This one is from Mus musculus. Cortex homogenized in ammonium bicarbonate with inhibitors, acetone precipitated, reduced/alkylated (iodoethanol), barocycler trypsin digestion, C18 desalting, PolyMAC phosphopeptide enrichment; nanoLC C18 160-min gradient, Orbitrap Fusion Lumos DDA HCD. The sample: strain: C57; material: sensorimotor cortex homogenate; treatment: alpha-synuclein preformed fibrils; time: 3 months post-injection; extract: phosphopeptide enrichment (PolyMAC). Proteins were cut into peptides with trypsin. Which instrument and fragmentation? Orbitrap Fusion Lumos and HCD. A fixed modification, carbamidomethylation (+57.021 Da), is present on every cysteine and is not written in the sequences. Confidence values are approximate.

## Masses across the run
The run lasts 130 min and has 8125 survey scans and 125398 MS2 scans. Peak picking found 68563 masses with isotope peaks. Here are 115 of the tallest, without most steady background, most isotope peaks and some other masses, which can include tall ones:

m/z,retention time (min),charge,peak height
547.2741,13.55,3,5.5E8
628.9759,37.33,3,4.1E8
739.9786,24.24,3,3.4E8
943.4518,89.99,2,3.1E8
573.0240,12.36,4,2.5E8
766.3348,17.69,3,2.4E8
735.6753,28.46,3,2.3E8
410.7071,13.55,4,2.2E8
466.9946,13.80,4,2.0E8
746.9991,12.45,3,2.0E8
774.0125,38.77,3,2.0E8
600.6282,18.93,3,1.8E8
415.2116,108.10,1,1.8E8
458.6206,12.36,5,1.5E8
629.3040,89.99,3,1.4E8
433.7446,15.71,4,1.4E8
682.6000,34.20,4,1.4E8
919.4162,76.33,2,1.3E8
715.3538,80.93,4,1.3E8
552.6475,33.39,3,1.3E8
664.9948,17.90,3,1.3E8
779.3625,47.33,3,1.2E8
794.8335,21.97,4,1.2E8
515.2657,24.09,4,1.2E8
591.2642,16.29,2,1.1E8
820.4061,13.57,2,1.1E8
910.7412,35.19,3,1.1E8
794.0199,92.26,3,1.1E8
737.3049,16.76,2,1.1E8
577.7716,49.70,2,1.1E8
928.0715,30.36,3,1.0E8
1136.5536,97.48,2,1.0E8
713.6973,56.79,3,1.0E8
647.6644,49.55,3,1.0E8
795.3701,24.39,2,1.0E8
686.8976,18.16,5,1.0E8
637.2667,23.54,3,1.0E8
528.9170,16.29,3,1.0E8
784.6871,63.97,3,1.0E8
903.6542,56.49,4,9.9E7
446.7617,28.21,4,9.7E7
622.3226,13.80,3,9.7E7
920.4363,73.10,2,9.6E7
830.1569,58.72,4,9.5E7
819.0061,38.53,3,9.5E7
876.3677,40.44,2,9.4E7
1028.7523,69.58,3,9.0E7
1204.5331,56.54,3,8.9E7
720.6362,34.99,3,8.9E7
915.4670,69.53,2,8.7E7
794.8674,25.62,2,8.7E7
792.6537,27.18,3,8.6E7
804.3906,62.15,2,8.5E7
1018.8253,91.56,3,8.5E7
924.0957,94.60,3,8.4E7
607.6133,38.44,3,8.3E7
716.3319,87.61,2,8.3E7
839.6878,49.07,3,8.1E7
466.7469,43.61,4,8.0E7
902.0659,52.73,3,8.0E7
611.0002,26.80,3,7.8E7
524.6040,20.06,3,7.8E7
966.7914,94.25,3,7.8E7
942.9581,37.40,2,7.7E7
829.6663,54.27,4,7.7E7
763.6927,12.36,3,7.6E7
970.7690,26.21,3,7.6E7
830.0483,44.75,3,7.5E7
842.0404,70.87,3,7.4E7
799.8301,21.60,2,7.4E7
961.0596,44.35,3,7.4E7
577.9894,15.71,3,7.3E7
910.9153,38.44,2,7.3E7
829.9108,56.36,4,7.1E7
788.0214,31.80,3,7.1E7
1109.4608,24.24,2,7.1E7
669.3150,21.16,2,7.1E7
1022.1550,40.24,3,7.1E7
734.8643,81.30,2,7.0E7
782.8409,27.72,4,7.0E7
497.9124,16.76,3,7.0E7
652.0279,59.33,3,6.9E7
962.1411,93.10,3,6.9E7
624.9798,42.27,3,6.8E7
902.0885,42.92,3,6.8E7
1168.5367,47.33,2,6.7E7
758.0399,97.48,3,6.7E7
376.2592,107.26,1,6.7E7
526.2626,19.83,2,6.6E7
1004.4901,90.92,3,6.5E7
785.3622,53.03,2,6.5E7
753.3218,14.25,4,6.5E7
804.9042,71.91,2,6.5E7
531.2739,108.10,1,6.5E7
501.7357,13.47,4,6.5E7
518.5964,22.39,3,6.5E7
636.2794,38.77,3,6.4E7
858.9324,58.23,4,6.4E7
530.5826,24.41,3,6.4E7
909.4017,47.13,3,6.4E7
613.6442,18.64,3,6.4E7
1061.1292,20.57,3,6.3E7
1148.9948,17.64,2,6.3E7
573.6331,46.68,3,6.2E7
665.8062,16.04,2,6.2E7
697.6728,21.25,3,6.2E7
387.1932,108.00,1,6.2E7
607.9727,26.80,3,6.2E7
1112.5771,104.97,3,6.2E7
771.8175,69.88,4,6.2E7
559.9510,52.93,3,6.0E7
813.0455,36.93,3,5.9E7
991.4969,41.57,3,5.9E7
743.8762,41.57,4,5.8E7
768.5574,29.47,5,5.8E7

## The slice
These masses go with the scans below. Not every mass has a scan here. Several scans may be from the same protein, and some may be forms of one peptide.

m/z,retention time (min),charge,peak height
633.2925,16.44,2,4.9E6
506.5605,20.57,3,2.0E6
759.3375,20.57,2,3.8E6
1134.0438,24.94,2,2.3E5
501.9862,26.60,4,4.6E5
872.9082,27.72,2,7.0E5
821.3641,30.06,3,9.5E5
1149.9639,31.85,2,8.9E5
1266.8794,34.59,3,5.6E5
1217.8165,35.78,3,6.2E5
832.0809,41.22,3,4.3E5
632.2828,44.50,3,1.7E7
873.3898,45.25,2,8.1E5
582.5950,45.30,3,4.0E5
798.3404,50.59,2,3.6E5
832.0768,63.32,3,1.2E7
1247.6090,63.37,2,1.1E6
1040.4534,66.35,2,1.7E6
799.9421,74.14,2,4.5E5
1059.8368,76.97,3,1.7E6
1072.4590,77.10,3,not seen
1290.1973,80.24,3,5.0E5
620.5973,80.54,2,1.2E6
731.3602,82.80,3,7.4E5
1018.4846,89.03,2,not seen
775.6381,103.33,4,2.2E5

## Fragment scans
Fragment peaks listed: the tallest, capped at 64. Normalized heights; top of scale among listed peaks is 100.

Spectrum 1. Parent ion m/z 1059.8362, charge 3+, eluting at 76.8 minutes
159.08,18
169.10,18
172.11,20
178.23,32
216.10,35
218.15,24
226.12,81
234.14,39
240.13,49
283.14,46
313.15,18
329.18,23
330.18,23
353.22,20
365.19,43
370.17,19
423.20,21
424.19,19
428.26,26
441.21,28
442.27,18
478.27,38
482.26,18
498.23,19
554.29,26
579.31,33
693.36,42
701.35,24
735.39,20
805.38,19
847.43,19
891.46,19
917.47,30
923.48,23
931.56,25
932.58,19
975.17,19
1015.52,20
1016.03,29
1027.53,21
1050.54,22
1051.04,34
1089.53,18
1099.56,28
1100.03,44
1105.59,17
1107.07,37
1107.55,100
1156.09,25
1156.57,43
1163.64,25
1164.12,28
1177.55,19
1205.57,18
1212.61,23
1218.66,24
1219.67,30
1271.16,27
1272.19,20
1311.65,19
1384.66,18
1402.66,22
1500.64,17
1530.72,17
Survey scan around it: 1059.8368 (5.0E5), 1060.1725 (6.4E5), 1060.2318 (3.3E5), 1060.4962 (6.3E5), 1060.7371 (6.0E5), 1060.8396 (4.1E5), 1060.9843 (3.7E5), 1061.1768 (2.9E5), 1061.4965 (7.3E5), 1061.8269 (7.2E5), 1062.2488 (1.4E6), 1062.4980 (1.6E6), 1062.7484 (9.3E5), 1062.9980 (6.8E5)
Best match: SAGPQSQLLASVIAEKS(ph)RS(ph)PSTESQLMSK
Probability: 25%
Next best: SAGPQSQLLASVIAEKSRS(ph)PS(ph)TESQLMSK 20%; SAGPQSQLLAS(ph)VIAEKSRS(ph)PSTESQLMSK 15%; SAGPQSQLLASVIAEKSRS(ph)PST(ph)ESQLMSK 10%; other 30%
The doubt is over which residue is modified.
From: Beta-adducin (Add2, Q9QYB8), if the peptide is right
Peak identities (first sequence):
b(2) 159.08
b(3) 216.10
int. AGP 226.12
y(2) 234.14
int. GPQ 283.14
b(4) 313.15
int. SQL 329.18
y(3) 365.19
int. GPQS 370.17
b(5)-H2O 423.20
b(5)-NH3 424.19
b(5) 441.21
int. SQLL 442.27
y(4) 478.27
int. PQSQL 554.29
y(6) 693.36
y(7)-NH3 805.38
y(10)-H2O 1089.53
y(22)-H3PO4^2 1212.61

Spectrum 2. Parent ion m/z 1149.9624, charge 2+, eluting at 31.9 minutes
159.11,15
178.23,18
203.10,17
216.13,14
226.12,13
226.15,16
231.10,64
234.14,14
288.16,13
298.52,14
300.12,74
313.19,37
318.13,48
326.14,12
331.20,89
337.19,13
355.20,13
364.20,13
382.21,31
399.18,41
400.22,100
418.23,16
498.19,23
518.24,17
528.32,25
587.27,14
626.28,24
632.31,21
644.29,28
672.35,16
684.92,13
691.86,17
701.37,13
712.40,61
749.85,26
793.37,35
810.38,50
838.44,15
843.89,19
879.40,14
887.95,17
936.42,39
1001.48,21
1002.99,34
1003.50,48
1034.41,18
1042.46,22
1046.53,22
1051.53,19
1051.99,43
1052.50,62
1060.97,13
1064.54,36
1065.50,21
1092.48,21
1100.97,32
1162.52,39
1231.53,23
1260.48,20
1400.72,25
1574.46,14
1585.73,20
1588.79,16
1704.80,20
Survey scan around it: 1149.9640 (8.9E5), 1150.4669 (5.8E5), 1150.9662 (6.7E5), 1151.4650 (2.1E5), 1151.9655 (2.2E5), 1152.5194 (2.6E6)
Best match: TESVTSGPLS(ph)PEGS(ph)PSKS(ph)PSK
Probability: 75%
Next best: TESVTS(ph)GPLSPEGS(ph)PSKS(ph)PSK 10%; TESVTSGPLS(ph)PEGS(ph)PSKSPS(ph)K 5%
The doubt is over which residue is modified.
From: Beta-adducin (Add2, Q9QYB8)
Peak identities (first sequence):
a(2) 203.10
y(2)-H2O 216.13
b(2) 231.10
y(2) 234.14
int. SVT 288.16
b(3)-H2O 300.12
y(3)-H2O 313.19
b(3) 318.13
y(3) 331.20
int. SGPL 355.20
b(4)-H2O 399.18
y(4)-H3PO4 400.22
y(4) 498.19
b(5) 518.24
y(5)-H3PO4 528.32
b(6)-H2O 587.27
y(5) 626.28
b(7)-H2O 644.29
y(7)-H3PO4 712.40
y(7) 810.38
y(8)-H3PO4 879.40
y(9)-H3PO4 936.42
precursor-H3PO4^2 1100.97
y(11)-H3PO4 1162.52
y(11) 1260.48

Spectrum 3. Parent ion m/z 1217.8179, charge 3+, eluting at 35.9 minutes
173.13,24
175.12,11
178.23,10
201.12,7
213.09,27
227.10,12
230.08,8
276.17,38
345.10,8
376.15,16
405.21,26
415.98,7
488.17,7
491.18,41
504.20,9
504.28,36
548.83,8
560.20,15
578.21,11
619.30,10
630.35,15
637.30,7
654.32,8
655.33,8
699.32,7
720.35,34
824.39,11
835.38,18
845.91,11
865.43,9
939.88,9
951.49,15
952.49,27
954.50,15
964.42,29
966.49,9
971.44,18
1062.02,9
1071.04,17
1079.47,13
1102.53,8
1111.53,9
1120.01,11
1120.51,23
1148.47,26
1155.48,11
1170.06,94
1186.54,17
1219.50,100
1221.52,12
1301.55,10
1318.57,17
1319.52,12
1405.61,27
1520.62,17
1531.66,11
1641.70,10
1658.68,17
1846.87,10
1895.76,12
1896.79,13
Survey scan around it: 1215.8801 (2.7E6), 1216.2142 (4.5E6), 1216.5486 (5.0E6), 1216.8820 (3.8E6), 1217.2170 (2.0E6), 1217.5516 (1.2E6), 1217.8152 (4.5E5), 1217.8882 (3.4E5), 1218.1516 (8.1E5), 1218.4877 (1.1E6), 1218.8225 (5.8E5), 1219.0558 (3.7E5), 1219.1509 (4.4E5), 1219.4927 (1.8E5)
Best match: TVSTQHSTESQDNDQPDYDSVAS(ph)DEDTDVETR
Probability: 99%
From: ARF GTPase-activating protein GIT2 (Git2, Q9JLQ2)
Peak identities:
a(2) 173.13
y(1) 175.12
b(2) 201.12
int. PD 213.09
int. DN 230.08
y(2) 276.17
int. DND 345.10
int. PDY 376.15
y(3) 405.21
int. PDYD 491.18
y(4) 504.28
int. PDYDS 578.21
y(5) 619.30
b(6)-NH3 637.30
b(6) 654.32
y(6) 720.35
b(8)-H2O 824.39
y(7) 835.38
y(8) 964.42
b(9) 971.44
y(10)-H3PO4 1148.47
b(11) 1186.54
y(11)-H3PO4 1219.50
b(12) 1301.55
y(12)-H3PO4 1318.57
y(13)-H3PO4 1405.61
y(14)-H3PO4 1520.62
b(15) 1658.68
y(17)-H3PO4 1895.76

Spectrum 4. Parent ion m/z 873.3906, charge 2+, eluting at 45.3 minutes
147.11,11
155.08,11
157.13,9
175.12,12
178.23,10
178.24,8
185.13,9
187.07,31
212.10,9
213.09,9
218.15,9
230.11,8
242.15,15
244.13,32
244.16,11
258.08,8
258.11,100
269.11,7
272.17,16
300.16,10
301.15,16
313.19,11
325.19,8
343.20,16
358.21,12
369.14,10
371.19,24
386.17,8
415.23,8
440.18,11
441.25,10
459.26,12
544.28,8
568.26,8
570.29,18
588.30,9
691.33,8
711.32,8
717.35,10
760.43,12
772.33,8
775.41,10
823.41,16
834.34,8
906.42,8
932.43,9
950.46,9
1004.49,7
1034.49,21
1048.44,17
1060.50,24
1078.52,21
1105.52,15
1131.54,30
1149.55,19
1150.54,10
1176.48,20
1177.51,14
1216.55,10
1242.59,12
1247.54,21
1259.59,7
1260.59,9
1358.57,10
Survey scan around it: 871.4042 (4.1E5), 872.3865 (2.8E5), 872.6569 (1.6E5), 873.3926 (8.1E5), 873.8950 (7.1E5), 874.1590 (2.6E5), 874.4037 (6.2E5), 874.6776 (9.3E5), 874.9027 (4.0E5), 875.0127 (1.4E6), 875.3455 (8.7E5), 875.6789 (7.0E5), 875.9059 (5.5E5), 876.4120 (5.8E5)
Best match: ADALQAGASQFETS(ph)AAK
Probability: 85%
Next best: ADALQAGASQFET(ph)SAAK 10%
The doubt is over which residue is modified.
From: Vesicle-associated membrane protein 2 (Vamp2, P63044) (or a close relative)
Peak identities (first sequence):
y(1) 147.11
int. AL-CO 157.13
int. AL 185.13
b(2) 187.07
y(2) 218.15
a(3) 230.11
int. LQ 242.15
b(3) 258.11
int. DAL 300.16
int. ALQ 313.19
a(4) 343.20
y(4)-H3PO4 358.21
b(4) 371.19
y(5)-H3PO4 459.26
b(6) 570.29
y(6)-H3PO4 588.30
y(9)-H3PO4 950.46
y(9) 1048.44
b(11) 1060.50
y(11)-H3PO4 1078.52
y(12)-H3PO4 1149.55
y(11) 1176.48
y(12) 1247.54
y(13)-NH3 1358.57

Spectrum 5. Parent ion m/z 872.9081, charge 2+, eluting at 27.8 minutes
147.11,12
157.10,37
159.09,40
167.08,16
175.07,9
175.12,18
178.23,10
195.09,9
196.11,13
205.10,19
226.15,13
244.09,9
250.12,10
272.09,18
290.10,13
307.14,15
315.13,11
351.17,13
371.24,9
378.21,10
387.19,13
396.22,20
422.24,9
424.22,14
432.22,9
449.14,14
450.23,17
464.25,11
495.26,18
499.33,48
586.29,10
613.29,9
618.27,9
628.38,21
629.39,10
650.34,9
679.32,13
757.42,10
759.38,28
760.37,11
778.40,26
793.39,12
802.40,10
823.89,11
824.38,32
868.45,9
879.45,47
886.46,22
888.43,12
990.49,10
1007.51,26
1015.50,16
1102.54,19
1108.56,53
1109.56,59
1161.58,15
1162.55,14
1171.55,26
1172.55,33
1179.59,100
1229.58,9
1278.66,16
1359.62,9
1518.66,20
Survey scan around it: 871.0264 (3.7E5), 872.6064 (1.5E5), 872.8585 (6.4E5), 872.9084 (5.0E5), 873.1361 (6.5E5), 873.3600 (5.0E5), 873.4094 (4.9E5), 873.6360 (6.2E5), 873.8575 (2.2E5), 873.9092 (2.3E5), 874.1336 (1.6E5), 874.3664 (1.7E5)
Best match: TS(ph)PTVATQTGASVTSTR
Probability: 85%
Next best: T(ph)SPTVATQTGASVTSTR 10%
The doubt is over which residue is modified.
From: Protein FAM117B (Fam117b, Q3U3E2)
Peak identities (first sequence):
y(1) 175.12
b(4)-H2O 449.14
y(4) 464.25
y(10)-H2O^2 495.26
y(6) 650.34
y(8) 778.40
y(9) 879.45
y(10)-NH3 990.49
y(10) 1007.51
y(11) 1108.56
y(11) M+1 1109.56
y(12)-H2O 1161.58
y(12) 1179.59
y(13) 1278.66

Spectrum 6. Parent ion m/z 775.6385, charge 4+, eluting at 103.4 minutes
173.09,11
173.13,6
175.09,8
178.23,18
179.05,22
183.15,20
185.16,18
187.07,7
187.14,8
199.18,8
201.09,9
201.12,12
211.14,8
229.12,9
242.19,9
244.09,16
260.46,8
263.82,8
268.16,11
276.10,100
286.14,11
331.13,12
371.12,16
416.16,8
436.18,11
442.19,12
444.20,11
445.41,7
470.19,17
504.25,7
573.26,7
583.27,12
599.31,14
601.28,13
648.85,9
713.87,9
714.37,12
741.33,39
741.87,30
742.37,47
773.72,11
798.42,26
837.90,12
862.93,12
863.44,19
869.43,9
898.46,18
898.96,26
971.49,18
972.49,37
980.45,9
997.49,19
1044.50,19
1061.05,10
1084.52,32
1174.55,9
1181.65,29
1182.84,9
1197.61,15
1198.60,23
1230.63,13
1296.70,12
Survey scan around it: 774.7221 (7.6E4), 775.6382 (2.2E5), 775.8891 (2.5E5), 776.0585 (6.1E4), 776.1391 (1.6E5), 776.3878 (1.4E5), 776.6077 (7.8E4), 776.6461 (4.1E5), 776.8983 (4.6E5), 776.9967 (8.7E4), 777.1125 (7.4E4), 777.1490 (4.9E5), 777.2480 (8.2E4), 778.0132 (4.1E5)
Best match: ESGDVLLSGADIFAELGEVISGAKPAHCEK
Probability: 90%
From: Ketimine reductase mu-crystallin (Crym, O54983)
Peak identities:
int. GAD 244.09
int. GEV 286.14
int. SGAD 331.13
b(4)-H2O 371.12
y(3) 436.18
b(5)-H2O 470.19
b(6)-H2O 583.27
y(11)^2 599.31
b(6) 601.28
y(12)^2 648.85
b(7) 714.37
y(6) 741.33
y(14)^2 741.87
y(15)^2 798.42
y(16)^2 862.93
y(16)^2 M+1 863.44
y(7) 869.43
y(17)^2 898.46
y(9)-NH3 980.45
y(9) 997.49
b(11) 1044.50
y(10) 1084.52
y(11) 1197.61
y(12) 1296.70

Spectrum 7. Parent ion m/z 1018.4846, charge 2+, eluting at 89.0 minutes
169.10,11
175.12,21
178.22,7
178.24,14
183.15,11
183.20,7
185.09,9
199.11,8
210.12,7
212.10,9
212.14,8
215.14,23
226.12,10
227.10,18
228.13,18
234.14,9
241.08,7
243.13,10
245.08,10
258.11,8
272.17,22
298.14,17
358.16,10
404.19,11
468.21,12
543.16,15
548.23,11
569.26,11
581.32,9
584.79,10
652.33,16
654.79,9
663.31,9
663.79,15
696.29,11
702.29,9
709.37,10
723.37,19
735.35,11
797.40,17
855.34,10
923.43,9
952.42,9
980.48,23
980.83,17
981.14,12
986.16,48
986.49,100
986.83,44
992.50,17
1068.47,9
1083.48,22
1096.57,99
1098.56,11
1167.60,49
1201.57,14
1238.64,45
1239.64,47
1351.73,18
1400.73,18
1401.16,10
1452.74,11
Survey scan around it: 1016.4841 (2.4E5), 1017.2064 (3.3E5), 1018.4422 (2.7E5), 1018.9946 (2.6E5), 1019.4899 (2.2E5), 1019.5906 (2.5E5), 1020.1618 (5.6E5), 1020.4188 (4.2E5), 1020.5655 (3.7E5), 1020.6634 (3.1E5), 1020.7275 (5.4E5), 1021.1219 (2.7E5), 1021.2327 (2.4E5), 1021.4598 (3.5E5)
Best match: T(ph)SSLDTLAAPYLAGHWPR
Probability: 40%
Next best: TSS(ph)LDTLAAPYLAGHWPR 25%; TS(ph)SLDTLAAPYLAGHWPR 25%; TSSLDT(ph)LAAPYLAGHWPR 5%
The doubt is over which residue is modified.
From: Protein FAM117B (Fam117b, Q3U3E2)
Peak identities (first sequence):
y(1) 175.12
b(3)-H3PO4 258.11
y(2) 272.17
y(5) 652.33
y(6) 723.37
y(9) 1096.57
y(10) 1167.60
y(11) 1238.64
y(11) M+1 1239.64
y(12) 1351.73

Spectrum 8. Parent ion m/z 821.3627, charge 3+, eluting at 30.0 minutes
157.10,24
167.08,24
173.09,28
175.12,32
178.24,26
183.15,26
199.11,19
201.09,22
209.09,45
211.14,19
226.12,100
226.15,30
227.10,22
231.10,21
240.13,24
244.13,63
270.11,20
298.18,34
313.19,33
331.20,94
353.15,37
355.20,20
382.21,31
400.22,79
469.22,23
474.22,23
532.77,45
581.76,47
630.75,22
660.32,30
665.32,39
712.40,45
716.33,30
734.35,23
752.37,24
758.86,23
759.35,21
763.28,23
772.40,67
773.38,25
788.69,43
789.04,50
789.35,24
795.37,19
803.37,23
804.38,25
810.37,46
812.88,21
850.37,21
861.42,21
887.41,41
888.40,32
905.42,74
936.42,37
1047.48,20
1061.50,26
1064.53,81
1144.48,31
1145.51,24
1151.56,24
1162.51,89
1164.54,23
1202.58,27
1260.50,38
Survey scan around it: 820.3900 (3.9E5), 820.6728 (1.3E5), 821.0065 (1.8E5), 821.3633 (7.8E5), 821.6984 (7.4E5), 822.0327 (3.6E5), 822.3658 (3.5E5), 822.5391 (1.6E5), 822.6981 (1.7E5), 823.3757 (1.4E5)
Best match: DKTESVTSGPLSPEGS(ph)PSKS(ph)PSK
Probability: 90%
Next best: DKTESVTSGPLSPEGS(ph)PSKSPS(ph)K 5%
The doubt is over which residue is modified.
From: Beta-adducin (Add2, Q9QYB8)
Peak identities (first sequence):
y(3)-H2O^2 157.10
b(3)^2 173.09
int. PL-CO 183.15
int. PL 211.14
b(2)-H2O 226.12
b(2)-NH3 227.10
int. TE 231.10
b(2) 244.13
int. PLS 298.18
y(3)-H2O 313.19
y(3) 331.20
int. SGPL 355.20
y(4)-H3PO4 400.22
b(4) 474.22
y(11)-H3PO4^2 581.76
y(11)^2 630.75
b(6) 660.32
y(7)-H3PO4 712.40
b(15)-H2O^2 734.35
y(15)-H3PO4^2 758.86
precursor-H3PO4^3 788.69
y(7) 810.37
b(9)-H2O 887.41
b(9)-NH3 888.40
b(9) 905.42
y(9)-H3PO4 936.42
y(11)-H3PO4 1162.51
b(12) 1202.58
y(11) 1260.50

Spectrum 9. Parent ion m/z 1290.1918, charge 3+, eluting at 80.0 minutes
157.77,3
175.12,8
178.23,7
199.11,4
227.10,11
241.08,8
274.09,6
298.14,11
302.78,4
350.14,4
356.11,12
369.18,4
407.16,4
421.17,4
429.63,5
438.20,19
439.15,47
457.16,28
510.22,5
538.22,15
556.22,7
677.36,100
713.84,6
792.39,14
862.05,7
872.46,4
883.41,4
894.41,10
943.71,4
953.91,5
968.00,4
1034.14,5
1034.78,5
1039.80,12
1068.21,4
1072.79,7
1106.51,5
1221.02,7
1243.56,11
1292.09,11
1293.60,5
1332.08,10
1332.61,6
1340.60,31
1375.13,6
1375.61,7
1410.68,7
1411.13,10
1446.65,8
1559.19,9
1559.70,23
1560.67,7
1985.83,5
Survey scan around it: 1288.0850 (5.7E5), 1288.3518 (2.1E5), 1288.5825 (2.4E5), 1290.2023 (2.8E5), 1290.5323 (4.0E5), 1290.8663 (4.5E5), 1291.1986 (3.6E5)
Best match: (ac)-S(ph)EDTVPEAAS(ph)PPPSQGQHYFDRFSEDDPEYLR
Probability: 80%
Next best: (ac)-SEDT(ph)VPEAAS(ph)PPPSQGQHYFDRFSEDDPEYLR 10%
The doubt is over which residue is modified.
From: Beta-adducin (Add2, Q9QYB8)
Peak identities (first sequence):
y(1) 175.12
int. PE-CO 199.11
int. PE 227.10
b(2)-H3PO4 241.08
int. PEA 298.14
b(3)-H3PO4 356.11
int. PEAA 369.18
b(4)-H3PO4 457.16
y(8)-NH3^2 510.22
b(5)-H3PO4 556.22
y(5) 677.36
y(11)^2 713.84
y(6) 792.39
y(20)^2 1243.56
y(21)^2 1292.09
y(22)-NH3^2 1332.08
y(22)^2 1340.60
y(23)-H3PO4^2 1375.13
y(27)-H3PO4^2 1559.19
y(26)^2 1559.70

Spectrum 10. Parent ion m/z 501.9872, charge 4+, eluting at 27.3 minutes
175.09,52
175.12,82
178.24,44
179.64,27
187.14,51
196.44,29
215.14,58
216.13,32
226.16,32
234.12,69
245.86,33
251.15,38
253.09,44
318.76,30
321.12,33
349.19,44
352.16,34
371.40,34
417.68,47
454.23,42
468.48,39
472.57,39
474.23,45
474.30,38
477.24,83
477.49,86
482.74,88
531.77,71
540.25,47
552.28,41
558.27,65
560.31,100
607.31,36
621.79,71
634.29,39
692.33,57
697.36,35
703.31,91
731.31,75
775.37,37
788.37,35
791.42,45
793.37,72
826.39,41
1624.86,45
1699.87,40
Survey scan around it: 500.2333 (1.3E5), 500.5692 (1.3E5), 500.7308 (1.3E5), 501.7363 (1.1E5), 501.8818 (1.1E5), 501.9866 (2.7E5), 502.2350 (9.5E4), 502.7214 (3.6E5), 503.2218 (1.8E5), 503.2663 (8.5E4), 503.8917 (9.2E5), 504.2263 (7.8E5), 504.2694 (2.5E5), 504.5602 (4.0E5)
Best match: none found

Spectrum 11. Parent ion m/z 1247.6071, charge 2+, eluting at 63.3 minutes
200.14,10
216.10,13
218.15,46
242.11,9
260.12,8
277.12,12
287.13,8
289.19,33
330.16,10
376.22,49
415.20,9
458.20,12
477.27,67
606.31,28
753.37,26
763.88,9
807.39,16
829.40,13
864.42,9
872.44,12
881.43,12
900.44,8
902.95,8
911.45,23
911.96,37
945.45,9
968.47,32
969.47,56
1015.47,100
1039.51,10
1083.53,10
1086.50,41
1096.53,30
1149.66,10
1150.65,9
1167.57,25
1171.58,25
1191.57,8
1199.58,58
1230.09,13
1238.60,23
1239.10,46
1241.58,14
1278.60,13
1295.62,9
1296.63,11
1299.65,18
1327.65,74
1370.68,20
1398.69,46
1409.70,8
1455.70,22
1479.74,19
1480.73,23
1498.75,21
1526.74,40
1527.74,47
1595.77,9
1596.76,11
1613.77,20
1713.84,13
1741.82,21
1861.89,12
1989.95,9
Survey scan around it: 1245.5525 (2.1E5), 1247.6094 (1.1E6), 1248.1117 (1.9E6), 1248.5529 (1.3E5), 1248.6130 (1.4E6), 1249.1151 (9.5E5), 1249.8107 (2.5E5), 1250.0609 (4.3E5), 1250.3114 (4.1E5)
Best match: LSELDDRADALQAGASQFETSAAK
Probability: 99%
From: Vesicle-associated membrane protein 2 (Vamp2, P63044) (or a close relative)
Peak identities:
y(2)-H2O 200.14
int. SQ 216.10
y(2) 218.15
int. TSA-H2O 242.11
int. TSA 260.12
int. FE 277.12
int. ASQ 287.13
y(3) 289.19
b(3) 330.16
y(4) 376.22
int. DDRA 458.20
y(5) 477.27
y(6) 606.31
y(7) 753.37
b(15)^2 763.88
b(16)^2 807.39
b(7) 829.40
y(8)-NH3 864.42
a(8) 872.44
y(8) 881.43
b(8) 900.44
y(18)-NH3^2 902.95
y(18)^2 911.45
y(18)^2 M+1 911.96
y(9) 968.47
b(9) 1015.47
y(10) 1039.51
b(10) 1086.50
y(11) 1096.53
y(12) 1167.57
b(11) 1199.58
precursor-H2O^2 1238.60
precursor-NH3^2 1239.10
y(13)-NH3 1278.60
y(13) 1295.62
y(13) M+1 1296.63
a(12) 1299.65
b(12) 1327.65
b(13) 1398.69
b(14) 1455.70
y(15) 1479.74
y(15) M+1 1480.73
a(15) 1498.75
b(15) 1526.74
b(15) M+1 1527.74
b(16)-H2O 1595.77
b(16)-NH3 1596.76
b(16) 1613.77
a(17) 1713.84
b(17) 1741.82

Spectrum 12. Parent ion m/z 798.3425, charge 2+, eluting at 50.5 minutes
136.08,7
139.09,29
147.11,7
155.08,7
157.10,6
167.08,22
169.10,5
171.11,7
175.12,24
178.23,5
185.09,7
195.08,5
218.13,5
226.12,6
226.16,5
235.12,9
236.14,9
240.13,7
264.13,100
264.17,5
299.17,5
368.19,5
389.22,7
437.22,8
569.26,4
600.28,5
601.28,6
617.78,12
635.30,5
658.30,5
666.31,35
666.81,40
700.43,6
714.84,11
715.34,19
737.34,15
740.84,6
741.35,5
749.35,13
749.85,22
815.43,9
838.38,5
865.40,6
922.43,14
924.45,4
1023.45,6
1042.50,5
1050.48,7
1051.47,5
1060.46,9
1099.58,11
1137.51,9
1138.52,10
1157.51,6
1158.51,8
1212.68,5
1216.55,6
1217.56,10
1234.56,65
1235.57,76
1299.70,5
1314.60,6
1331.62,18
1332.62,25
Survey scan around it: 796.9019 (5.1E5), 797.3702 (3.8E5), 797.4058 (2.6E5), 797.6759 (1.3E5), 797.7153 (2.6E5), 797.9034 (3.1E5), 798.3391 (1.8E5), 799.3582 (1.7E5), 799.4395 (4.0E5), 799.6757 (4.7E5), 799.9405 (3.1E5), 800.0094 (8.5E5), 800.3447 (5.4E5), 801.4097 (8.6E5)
Best match: S(ph)PPPSQGQHYFDR
Probability: 90%
From: Beta-adducin (Add2, Q9QYB8)
Peak identities:
immonium Y 136.08
int. PS-CO 157.10
b(2)-H3PO4 167.08
y(1) 175.12
int. PS 185.09
b(3)-H3PO4 264.13
y(3) 437.22
y(9)^2 569.26
y(4) 600.28
y(10)^2 617.78
y(11)^2 666.31
y(11)^2 M+1 666.81
y(12)^2 714.84
y(12)^2 M+1 715.34
y(5) 737.34
precursor-H3PO4^2 749.35
precursor-H3PO4^2 M+1 749.85
y(6) 865.40
y(7) 922.43
y(8) 1050.48
y(9) 1137.51
y(10)-H2O 1216.55
y(10) 1234.56
y(10) M+1 1235.57
y(11)-NH3 1314.60
y(11) 1331.62
y(11) M+1 1332.62

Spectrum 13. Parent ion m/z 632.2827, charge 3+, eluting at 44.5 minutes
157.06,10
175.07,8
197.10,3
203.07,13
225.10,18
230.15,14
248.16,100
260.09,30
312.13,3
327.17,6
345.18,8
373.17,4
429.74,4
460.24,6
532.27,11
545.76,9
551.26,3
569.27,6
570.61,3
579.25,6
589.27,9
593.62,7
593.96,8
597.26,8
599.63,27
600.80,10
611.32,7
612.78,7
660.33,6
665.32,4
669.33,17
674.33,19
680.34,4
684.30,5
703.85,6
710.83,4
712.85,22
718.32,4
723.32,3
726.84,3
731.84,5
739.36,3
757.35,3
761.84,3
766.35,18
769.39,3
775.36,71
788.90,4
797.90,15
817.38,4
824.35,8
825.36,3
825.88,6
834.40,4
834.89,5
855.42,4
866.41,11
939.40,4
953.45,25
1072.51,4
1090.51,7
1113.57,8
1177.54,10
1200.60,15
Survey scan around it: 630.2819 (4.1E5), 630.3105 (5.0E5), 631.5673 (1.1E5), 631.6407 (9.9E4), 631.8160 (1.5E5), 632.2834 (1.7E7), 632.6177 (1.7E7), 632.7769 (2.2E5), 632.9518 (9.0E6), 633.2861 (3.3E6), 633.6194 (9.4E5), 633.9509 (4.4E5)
Best match: SN(deam)GLS(ph)HSWSERIPDTK
Probability: 80%
Next best: other 20%
From: Disintegrin and metalloproteinase domain-containing protein 22 (Adam22, Q9R1V6), if the peptide is right
Peak identities:
a(2) 175.07
int. HS-CO 197.10
b(2) 203.07
int. HS 225.10
y(2)-H2O 230.15
y(2) 248.16
b(3) 260.09
y(3)-H2O 345.18
b(4) 373.17
y(7)^2 429.74
y(4) 460.24
b(6)-H3PO4 579.25
precursor-H3PO4^3 599.63
y(10)-H2O^2 600.80
b(11)-H3PO4^2 612.78
y(11)-H2O^2 669.33
y(12)-H3PO4^2 712.85
y(12)^2 761.84
y(13)-H3PO4^2 769.39
b(14)-H3PO4^2 775.36
y(14)-H3PO4^2 797.90
b(14)^2 824.35
b(15)-H3PO4^2 825.88
y(15)-H3PO4^2 855.42
b(9)-H3PO4 939.40
y(9)-H2O 1113.57
y(10)-H2O 1200.60

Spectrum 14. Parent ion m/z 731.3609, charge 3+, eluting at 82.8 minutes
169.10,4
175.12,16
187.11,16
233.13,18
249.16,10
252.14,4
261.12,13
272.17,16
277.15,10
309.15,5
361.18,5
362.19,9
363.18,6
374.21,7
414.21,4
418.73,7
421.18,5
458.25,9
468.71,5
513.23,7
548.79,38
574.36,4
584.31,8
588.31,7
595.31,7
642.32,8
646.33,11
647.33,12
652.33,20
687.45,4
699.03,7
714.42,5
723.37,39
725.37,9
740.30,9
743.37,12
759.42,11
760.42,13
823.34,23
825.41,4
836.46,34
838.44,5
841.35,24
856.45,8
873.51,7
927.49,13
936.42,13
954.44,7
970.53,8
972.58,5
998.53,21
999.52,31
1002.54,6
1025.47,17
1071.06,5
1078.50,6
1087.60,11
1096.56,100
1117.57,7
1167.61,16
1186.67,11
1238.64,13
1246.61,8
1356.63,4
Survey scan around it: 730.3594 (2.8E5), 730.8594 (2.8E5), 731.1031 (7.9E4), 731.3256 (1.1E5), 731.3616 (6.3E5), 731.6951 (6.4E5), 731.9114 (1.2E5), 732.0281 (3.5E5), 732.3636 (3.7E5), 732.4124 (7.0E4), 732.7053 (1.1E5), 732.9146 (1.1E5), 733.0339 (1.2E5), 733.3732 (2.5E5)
Best match: RTSS(ph)LDTLAAPYLAGHWPR
Probability: 45%
Next best: RTS(ph)SLDTLAAPYLAGHWPR 35%; RT(ph)SSLDTLAAPYLAGHWPR 20%
The doubt is over which residue is modified.
From: Protein FAM117B (Fam117b, Q3U3E2)
Peak identities (first sequence):
int. AP 169.10
y(1) 175.12
int. PY-CO 233.13
int. YL-CO 249.16
int. PY 261.12
y(2) 272.17
int. YL 277.15
y(6)^2 362.19
int. PYL 374.21
b(4)-H3PO4 414.21
y(7)^2 418.73
b(7)^2 421.18
y(3) 458.25
b(8)-H2O^2 468.71
b(9)^2 513.23
y(9)^2 548.79
y(10)^2 584.31
y(4) 595.31
b(6)-H3PO4 642.32
y(5) 652.33
y(6) 723.37
precursor-H2O^3 725.37
b(6) 740.30
b(7)-H3PO4 743.37
b(7)-H2O 823.34
y(7) 836.46
b(7) 841.35
b(8)-H3PO4 856.45
b(9)-H3PO4 927.49
b(8)-H2O 936.42
b(8) 954.44
b(10)-H3PO4 998.53
y(8) 999.52
b(9) 1025.47
b(10)-H2O 1078.50
y(9) 1096.56
y(10) 1167.61
y(11) 1238.64
b(12) 1356.63

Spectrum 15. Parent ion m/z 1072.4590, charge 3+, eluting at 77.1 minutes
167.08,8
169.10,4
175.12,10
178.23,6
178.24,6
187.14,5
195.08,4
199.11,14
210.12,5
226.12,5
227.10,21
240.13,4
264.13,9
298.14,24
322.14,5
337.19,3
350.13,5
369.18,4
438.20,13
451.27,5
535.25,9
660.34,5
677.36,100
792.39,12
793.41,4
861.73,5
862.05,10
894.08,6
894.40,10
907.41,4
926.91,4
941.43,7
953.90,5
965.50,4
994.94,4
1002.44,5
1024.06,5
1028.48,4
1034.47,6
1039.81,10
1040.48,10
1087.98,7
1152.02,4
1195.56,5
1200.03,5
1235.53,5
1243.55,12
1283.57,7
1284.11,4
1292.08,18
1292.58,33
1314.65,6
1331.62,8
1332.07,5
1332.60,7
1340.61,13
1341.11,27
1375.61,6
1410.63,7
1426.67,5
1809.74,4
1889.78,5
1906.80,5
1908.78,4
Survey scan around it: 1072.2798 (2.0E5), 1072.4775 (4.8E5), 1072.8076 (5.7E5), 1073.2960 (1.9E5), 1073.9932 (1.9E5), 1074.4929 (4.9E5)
Best match: PEAAS(ph)PPPSQGQHYFDRFSEDDPEYLR
Probability: 99%
From: Beta-adducin (Add2, Q9QYB8)
Peak identities:
y(1) 175.12
a(2) 199.11
b(2) 227.10
b(3) 298.14
b(4) 369.18
b(5)-H3PO4 438.20
y(3) 451.27
b(6)-H3PO4 535.25
y(5) 677.36
y(6) 792.39
y(7) 907.41
y(15)^2 994.94
precursor-H3PO4^3 1039.81
y(20)^2 1243.55
y(21)-NH3^2 1283.57
y(21)^2 1292.08
y(21)^2 M+1 1292.58
y(22)^2 1340.61
y(22)^2 M+1 1341.11
y(24)-H3PO4^2 1410.63
y(11) 1426.67

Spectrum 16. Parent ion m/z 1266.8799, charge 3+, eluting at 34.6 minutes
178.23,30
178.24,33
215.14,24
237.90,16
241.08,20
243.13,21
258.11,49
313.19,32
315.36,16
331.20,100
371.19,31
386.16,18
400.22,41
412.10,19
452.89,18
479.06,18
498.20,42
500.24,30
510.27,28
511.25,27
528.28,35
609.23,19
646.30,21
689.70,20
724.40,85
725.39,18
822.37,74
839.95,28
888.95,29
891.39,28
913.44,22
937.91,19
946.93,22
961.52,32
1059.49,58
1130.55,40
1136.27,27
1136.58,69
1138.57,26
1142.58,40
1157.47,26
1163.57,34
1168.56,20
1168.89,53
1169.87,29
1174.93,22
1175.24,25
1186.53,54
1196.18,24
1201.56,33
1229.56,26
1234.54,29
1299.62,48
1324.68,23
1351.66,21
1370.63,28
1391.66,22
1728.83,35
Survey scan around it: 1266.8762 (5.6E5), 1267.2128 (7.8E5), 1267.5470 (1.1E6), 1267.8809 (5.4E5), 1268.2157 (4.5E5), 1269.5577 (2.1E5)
Best match: LEQEQEGEKDIATEKPGS(ph)PVKST(ph)PAS(ph)PVQS(ph)PSK
Probability: 25%
Next best: LEQEQEGEKDIATEKPGSPVKS(ph)T(ph)PAS(ph)PVQS(ph)PSK 25%; LEQEQEGEKDIATEKPGS(ph)PVKS(ph)TPAS(ph)PVQS(ph)PSK 15%; other 35%
The doubt is over which residue is modified.
From: Beta-adducin (Add2, Q9QYB8), if the peptide is right
Peak identities (first sequence):
a(2) 215.14
b(2) 243.13
int. EQ 258.11
y(3)-H2O 313.19
y(3) 331.20
b(3) 371.19
y(4)-H3PO4 400.22
y(4) 498.20
b(4) 500.24
y(5)-H3PO4 528.28
y(5)-NH3 609.23
int. PGS(ph)PVK 646.30
y(7)-H3PO4 724.40
y(7) 822.37
y(8)-H3PO4 891.39
b(16)^2 913.44
y(10)-H3PO4 1059.49
b(21)-H3PO4^2 1138.57
y(10) 1157.47
b(10) 1186.53
b(11) 1299.62
b(12) 1370.63
b(15) 1728.83

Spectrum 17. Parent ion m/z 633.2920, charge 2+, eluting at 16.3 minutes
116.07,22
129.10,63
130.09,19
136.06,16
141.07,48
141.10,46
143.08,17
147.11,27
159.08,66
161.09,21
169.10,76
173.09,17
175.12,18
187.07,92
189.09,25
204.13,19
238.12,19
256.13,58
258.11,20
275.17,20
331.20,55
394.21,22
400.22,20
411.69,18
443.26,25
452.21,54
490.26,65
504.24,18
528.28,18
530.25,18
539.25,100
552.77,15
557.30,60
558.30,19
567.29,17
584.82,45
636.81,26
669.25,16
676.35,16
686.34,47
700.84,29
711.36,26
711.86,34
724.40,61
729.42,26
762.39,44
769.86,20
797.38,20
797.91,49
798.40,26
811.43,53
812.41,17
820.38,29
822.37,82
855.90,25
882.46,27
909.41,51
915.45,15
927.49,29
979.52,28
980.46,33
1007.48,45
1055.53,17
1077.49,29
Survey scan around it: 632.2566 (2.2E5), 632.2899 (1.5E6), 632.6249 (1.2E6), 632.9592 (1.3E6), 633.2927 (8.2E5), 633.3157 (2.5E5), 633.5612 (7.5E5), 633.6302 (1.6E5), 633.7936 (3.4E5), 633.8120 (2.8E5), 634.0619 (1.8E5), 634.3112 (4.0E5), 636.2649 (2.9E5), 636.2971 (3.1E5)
Best match: STPASPVQS(ph)PSK
Probability: 99%
From: Beta-adducin (Add2, Q9QYB8)
Peak identities:
y(1)-H2O 129.10
y(1)-NH3 130.09
y(1) 147.11
a(2) 161.09
b(2) 189.09
int. PAS-H2O 238.12
int. PAS 256.13
y(3) 331.20
y(4)-H3PO4 400.22
y(7)^2 411.69
y(10)-H3PO4^2 490.26
y(5)-H3PO4 528.28
y(10)-H2O^2 530.25
y(10)^2 539.25
y(7)-H3PO4 724.40
y(8)-H3PO4 811.43
y(7) 822.37
y(9)-H3PO4 882.46
y(8) 909.41
y(10)-H3PO4 979.52
y(9) 980.46
y(10) 1077.49
Further peaks fit a co-eluting peptide: SEGHEEKPLPPAQSQTQEGGPAAGK, charge 4, m/z 633.31; its peaks: y(2) 204.13, y(3) 275.17, y(5) 443.26, y(7) 557.30, b(6) 669.25, y(8) 686.34, y(10) 915.45, b(9) 1007.48

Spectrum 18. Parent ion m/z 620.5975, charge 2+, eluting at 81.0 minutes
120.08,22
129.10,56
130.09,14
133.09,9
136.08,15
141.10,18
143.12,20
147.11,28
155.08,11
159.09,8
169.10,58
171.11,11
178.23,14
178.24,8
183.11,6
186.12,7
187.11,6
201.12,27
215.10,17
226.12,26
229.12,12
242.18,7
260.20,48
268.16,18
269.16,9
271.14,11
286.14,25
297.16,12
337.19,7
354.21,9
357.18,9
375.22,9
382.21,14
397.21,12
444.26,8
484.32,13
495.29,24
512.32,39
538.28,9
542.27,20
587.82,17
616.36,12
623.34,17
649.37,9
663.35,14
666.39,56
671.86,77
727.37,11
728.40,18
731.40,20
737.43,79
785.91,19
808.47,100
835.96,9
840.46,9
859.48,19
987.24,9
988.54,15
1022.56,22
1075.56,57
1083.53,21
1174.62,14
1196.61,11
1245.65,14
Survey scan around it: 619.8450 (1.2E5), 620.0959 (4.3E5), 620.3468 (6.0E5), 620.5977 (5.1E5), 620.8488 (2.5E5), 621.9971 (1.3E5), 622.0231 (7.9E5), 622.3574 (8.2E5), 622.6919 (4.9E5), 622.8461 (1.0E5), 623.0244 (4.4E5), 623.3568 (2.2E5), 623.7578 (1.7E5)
Best match: no confident match

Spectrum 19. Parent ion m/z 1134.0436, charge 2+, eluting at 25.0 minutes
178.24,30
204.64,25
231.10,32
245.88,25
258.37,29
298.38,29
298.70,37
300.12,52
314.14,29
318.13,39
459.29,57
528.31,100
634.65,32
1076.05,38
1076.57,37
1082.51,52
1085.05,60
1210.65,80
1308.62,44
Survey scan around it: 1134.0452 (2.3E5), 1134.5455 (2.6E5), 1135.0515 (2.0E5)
Best match: TESVTSGPLSPEGSPSKS(ph)PSKK
Probability: 85%
Next best: other 15%
From: Beta-adducin (Add2, Q9QYB8)
Peak identities:
b(2) 231.10
b(3)-H2O 300.12
b(3) 318.13
y(4) 459.29
y(5)-H3PO4 528.31
y(10) 1082.51
precursor-H3PO4^2 1085.05
y(12)-H3PO4 1210.65
y(12) 1308.62

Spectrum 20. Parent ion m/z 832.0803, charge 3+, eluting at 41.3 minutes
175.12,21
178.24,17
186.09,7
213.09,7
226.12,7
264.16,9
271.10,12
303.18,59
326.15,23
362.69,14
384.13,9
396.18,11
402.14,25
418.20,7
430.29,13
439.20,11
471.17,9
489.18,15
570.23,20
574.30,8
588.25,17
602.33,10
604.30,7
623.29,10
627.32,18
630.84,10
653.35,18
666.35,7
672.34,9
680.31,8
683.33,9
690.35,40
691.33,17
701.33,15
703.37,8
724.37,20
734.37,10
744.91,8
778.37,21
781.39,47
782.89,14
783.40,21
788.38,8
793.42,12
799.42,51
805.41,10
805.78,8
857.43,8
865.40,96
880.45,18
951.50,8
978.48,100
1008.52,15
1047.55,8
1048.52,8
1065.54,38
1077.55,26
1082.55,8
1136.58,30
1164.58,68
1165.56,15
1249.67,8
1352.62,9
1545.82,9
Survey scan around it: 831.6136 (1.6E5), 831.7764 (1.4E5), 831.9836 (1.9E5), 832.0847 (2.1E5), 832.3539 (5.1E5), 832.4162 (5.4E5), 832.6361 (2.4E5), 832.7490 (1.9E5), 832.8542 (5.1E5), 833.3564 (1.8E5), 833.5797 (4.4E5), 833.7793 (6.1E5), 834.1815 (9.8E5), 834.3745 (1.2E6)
Best match: VRRN(deam)GS(ph)PTPAGALAGGAVGPPGGPGSR
Probability: 90%
From: Protein FAM117B (Fam117b, Q3U3E2)
Peak identities:
y(1) 175.12
int. AGG 186.09
int. PAG 226.12
b(4)^2 264.16
y(8)^2 362.69
b(12)-H3PO4^2 574.30
b(12)^2 623.29
y(7) 627.32
b(13)-H3PO4^2 630.84
b(6)-H3PO4 653.35
b(14)-H3PO4^2 666.35
y(8) 724.37
y(9) 781.39
precursor-H3PO4^3 799.42
b(18)^2 857.43
y(10) 880.45
y(11) 951.50
y(12) 1008.52
y(13)-H2O 1047.55
y(13)-NH3 1048.52
y(13) 1065.54
y(14) 1136.58
y(15) 1249.67
y(19) 1545.82

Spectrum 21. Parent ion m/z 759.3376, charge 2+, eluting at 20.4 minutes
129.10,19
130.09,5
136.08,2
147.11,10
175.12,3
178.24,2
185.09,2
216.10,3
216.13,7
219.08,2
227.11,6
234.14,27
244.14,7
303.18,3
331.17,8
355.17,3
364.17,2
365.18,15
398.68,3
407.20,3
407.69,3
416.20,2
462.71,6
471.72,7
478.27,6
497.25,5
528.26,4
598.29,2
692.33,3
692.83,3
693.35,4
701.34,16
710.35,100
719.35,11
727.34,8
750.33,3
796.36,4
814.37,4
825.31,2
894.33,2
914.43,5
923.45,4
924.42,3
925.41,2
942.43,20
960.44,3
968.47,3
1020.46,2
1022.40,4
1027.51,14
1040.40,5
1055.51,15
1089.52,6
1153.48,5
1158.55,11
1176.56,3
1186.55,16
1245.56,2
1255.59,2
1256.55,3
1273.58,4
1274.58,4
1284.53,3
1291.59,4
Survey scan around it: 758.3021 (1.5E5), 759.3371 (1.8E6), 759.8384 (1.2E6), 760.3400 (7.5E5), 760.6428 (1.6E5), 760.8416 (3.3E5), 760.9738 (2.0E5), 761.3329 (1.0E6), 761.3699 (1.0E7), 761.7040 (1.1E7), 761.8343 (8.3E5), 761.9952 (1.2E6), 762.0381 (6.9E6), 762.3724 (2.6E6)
Best match: SRSPS(ph)TESQLMSK
Probability: 95%
From: Beta-adducin (Add2, Q9QYB8)
Peak identities:
y(1)-H2O 129.10
y(1)-NH3 130.09
y(1) 147.11
int. SP 185.09
int. SQ 216.10
y(2)-H2O 216.13
int. MS 219.08
b(2)-NH3 227.11
y(2) 234.14
b(2) 244.14
a(3) 303.18
b(3) 331.17
b(7)-H3PO4^2 364.17
y(3) 365.18
b(8)-H3PO4^2 407.69
b(9)-H3PO4^2 471.72
y(4) 478.27
b(5)-H3PO4 497.25
b(10)-H3PO4^2 528.26
b(6)-H3PO4 598.29
y(6) 693.35
precursor-H3PO4^2 710.35
b(7)-H3PO4 727.34
precursor-H2O^2 750.33
b(8)-H3PO4 814.37
b(7) 825.31
b(8)-H2O 894.33
y(8) 923.45
b(9)-H3PO4 942.43
b(9)-H2O 1022.40
b(9) 1040.40
b(10)-H3PO4 1055.51
y(10)-H3PO4 1089.52
b(10) 1153.48
y(11)-H3PO4 1176.56
b(11)-H3PO4 1186.55
b(12)-H3PO4 1273.58
b(12)-H3PO4 M+1 1274.58
b(11) 1284.53

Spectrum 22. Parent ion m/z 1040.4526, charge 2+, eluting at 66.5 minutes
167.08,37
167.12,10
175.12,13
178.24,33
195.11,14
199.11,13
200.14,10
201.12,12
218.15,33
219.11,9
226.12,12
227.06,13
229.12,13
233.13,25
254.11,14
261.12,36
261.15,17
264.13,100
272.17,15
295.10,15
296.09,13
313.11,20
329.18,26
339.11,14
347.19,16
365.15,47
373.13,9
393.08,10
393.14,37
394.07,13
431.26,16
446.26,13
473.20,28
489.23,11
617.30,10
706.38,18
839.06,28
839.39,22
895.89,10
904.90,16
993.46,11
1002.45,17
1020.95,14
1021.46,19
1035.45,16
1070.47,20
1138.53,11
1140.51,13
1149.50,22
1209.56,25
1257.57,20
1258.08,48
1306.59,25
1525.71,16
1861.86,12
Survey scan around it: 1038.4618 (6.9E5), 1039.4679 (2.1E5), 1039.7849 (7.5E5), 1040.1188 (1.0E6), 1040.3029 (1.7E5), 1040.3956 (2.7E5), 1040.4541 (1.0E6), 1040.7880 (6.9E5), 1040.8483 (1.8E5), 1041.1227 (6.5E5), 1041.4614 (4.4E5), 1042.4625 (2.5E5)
Best match: AKEAHRT(ph)GAY(ph)EYPVAEK
Probability: 85%
Next best: other 15%
From: Gap junction alpha-5 protein (Gja5, Q01231)
Peak identities:
b(2) 200.14
b(3) 329.18
y(3) 347.19
y(4) 446.26
y(6) 706.38
b(9) 1002.45
y(9) 1149.50

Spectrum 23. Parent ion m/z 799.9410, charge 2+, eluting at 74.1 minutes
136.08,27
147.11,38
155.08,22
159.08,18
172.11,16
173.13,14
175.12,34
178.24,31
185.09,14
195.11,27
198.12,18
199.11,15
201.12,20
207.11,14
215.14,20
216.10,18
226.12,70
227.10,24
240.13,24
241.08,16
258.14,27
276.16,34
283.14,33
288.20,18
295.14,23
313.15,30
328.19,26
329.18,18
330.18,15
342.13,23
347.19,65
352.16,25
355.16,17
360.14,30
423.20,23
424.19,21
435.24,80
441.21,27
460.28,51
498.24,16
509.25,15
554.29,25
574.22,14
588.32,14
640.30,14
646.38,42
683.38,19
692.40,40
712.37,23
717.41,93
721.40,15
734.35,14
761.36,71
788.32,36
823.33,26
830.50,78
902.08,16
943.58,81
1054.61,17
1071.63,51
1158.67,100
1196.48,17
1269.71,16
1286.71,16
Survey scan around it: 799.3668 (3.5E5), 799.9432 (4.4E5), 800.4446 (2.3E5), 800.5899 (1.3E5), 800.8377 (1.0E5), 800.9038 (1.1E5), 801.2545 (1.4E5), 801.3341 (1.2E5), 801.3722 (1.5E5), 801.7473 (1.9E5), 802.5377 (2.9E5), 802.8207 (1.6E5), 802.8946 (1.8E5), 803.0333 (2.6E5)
Best match: SAGPQSQLLASVIAEK
Probability: 99%
From: Beta-adducin (Add2, Q9QYB8)
Peak identities:
y(1) 147.11
int. GP 155.08
b(2) 159.08
int. PQ-CO 198.12
b(3) 216.10
int. PQ 226.12
y(2)-H2O 258.14
y(2) 276.16
int. GPQ 283.14
b(4)-H2O 295.14
b(4) 313.15
y(3)-H2O 329.18
y(3) 347.19
b(5)-H2O 423.20
b(5)-NH3 424.19
b(5) 441.21
y(4) 460.28
int. PQSQL 554.29
y(6) 646.38
y(13)-H2O^2 683.38
y(13)^2 692.40
y(7) 717.41
y(8) 830.50
y(9) 943.58
y(10)-NH3 1054.61
y(10) 1071.63
y(11) 1158.67
y(12)-NH3 1269.71

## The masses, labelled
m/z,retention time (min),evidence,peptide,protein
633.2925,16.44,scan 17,STPASPVQS(ph)PSK,Add2
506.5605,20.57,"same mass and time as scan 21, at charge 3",SRSPS(ph)TESQLMSK,Add2
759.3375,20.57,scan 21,SRSPS(ph)TESQLMSK,Add2
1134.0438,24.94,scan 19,TESVTSGPLSPEGSPSKS(ph)PSKK,Add2
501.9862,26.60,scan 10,unknown,-
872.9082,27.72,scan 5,TS(ph)PTVATQTGASVTSTR (site uncertain),Fam117b
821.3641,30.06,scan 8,DKTESVTSGPLSPEGS(ph)PSKS(ph)PSK (site uncertain),Add2
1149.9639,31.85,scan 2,TESVTSGPLS(ph)PEGS(ph)PSKS(ph)PSK (site uncertain),Add2
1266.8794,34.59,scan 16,LEQEQEGEKDIATEKPGS(ph)PVKST(ph)PAS(ph)PVQS(ph)PSK (only a guess),"Add2, if the peptide is right"
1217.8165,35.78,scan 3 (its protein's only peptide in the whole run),TVSTQHSTESQDNDQPDYDSVAS(ph)DEDTDVETR,Git2 (rests on one peptide)
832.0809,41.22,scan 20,VRRN(deam)GS(ph)PTPAGALAGGAVGPPGGPGSR,Fam117b
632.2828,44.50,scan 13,SN(deam)GLS(ph)HSWSERIPDTK (uncertain),"Adam22, if the peptide is right"
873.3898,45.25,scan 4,ADALQAGASQFETS(ph)AAK (site uncertain),Vamp2 (or a close relative)
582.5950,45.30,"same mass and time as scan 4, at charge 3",ADALQAGASQFETS(ph)AAK (site uncertain),Vamp2 (or a close relative)
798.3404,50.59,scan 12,S(ph)PPPSQGQHYFDR,Add2
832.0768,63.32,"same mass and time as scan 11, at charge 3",LSELDDRADALQAGASQFETSAAK,Vamp2 (or a close relative)
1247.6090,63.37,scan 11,LSELDDRADALQAGASQFETSAAK,Vamp2 (or a close relative)
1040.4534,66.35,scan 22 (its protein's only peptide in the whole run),AKEAHRT(ph)GAY(ph)EYPVAEK,Gja5 (rests on one peptide)
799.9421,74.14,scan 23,SAGPQSQLLASVIAEK,Add2
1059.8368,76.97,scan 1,SAGPQSQLLASVIAEKS(ph)RS(ph)PSTESQLMSK (only a guess),"Add2, if the peptide is right"
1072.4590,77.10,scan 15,PEAAS(ph)PPPSQGQHYFDRFSEDDPEYLR,Add2
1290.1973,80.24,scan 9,(ac)-S(ph)EDTVPEAAS(ph)PPPSQGQHYFDRFSEDDPEYLR (site uncertain),Add2
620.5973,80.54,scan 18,unknown,-
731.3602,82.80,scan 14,RTSS(ph)LDTLAAPYLAGHWPR (site uncertain),Fam117b
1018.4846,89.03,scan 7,T(ph)SSLDTLAAPYLAGHWPR (site uncertain),Fam117b
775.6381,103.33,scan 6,ESGDVLLSGADIFAELGEVISGAKPAHCEK,Crym

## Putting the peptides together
- Scans 2, 8, 9, 12, 15, 17, 19, 21 and 23: 9 peptides of Beta-adducin (Add2, Q9QYB8). These scans cover residues 2-33, 512-540, 598-609 and 681-704 of its 725 residues. Scans 1 and 16 may belong here too.
- Scans 4 and 11: 2 peptides of Vesicle-associated membrane protein 2 (Vamp2, P63044). These scans cover residues 60-83 of its 116 residues. Each could also come from a close relative.
- Scans 5, 7, 14 and 20: 4 peptides of Protein FAM117B (Fam117b, Q3U3E2). These scans cover residues 5-31, 101-117 and 213-231 of its 584 residues.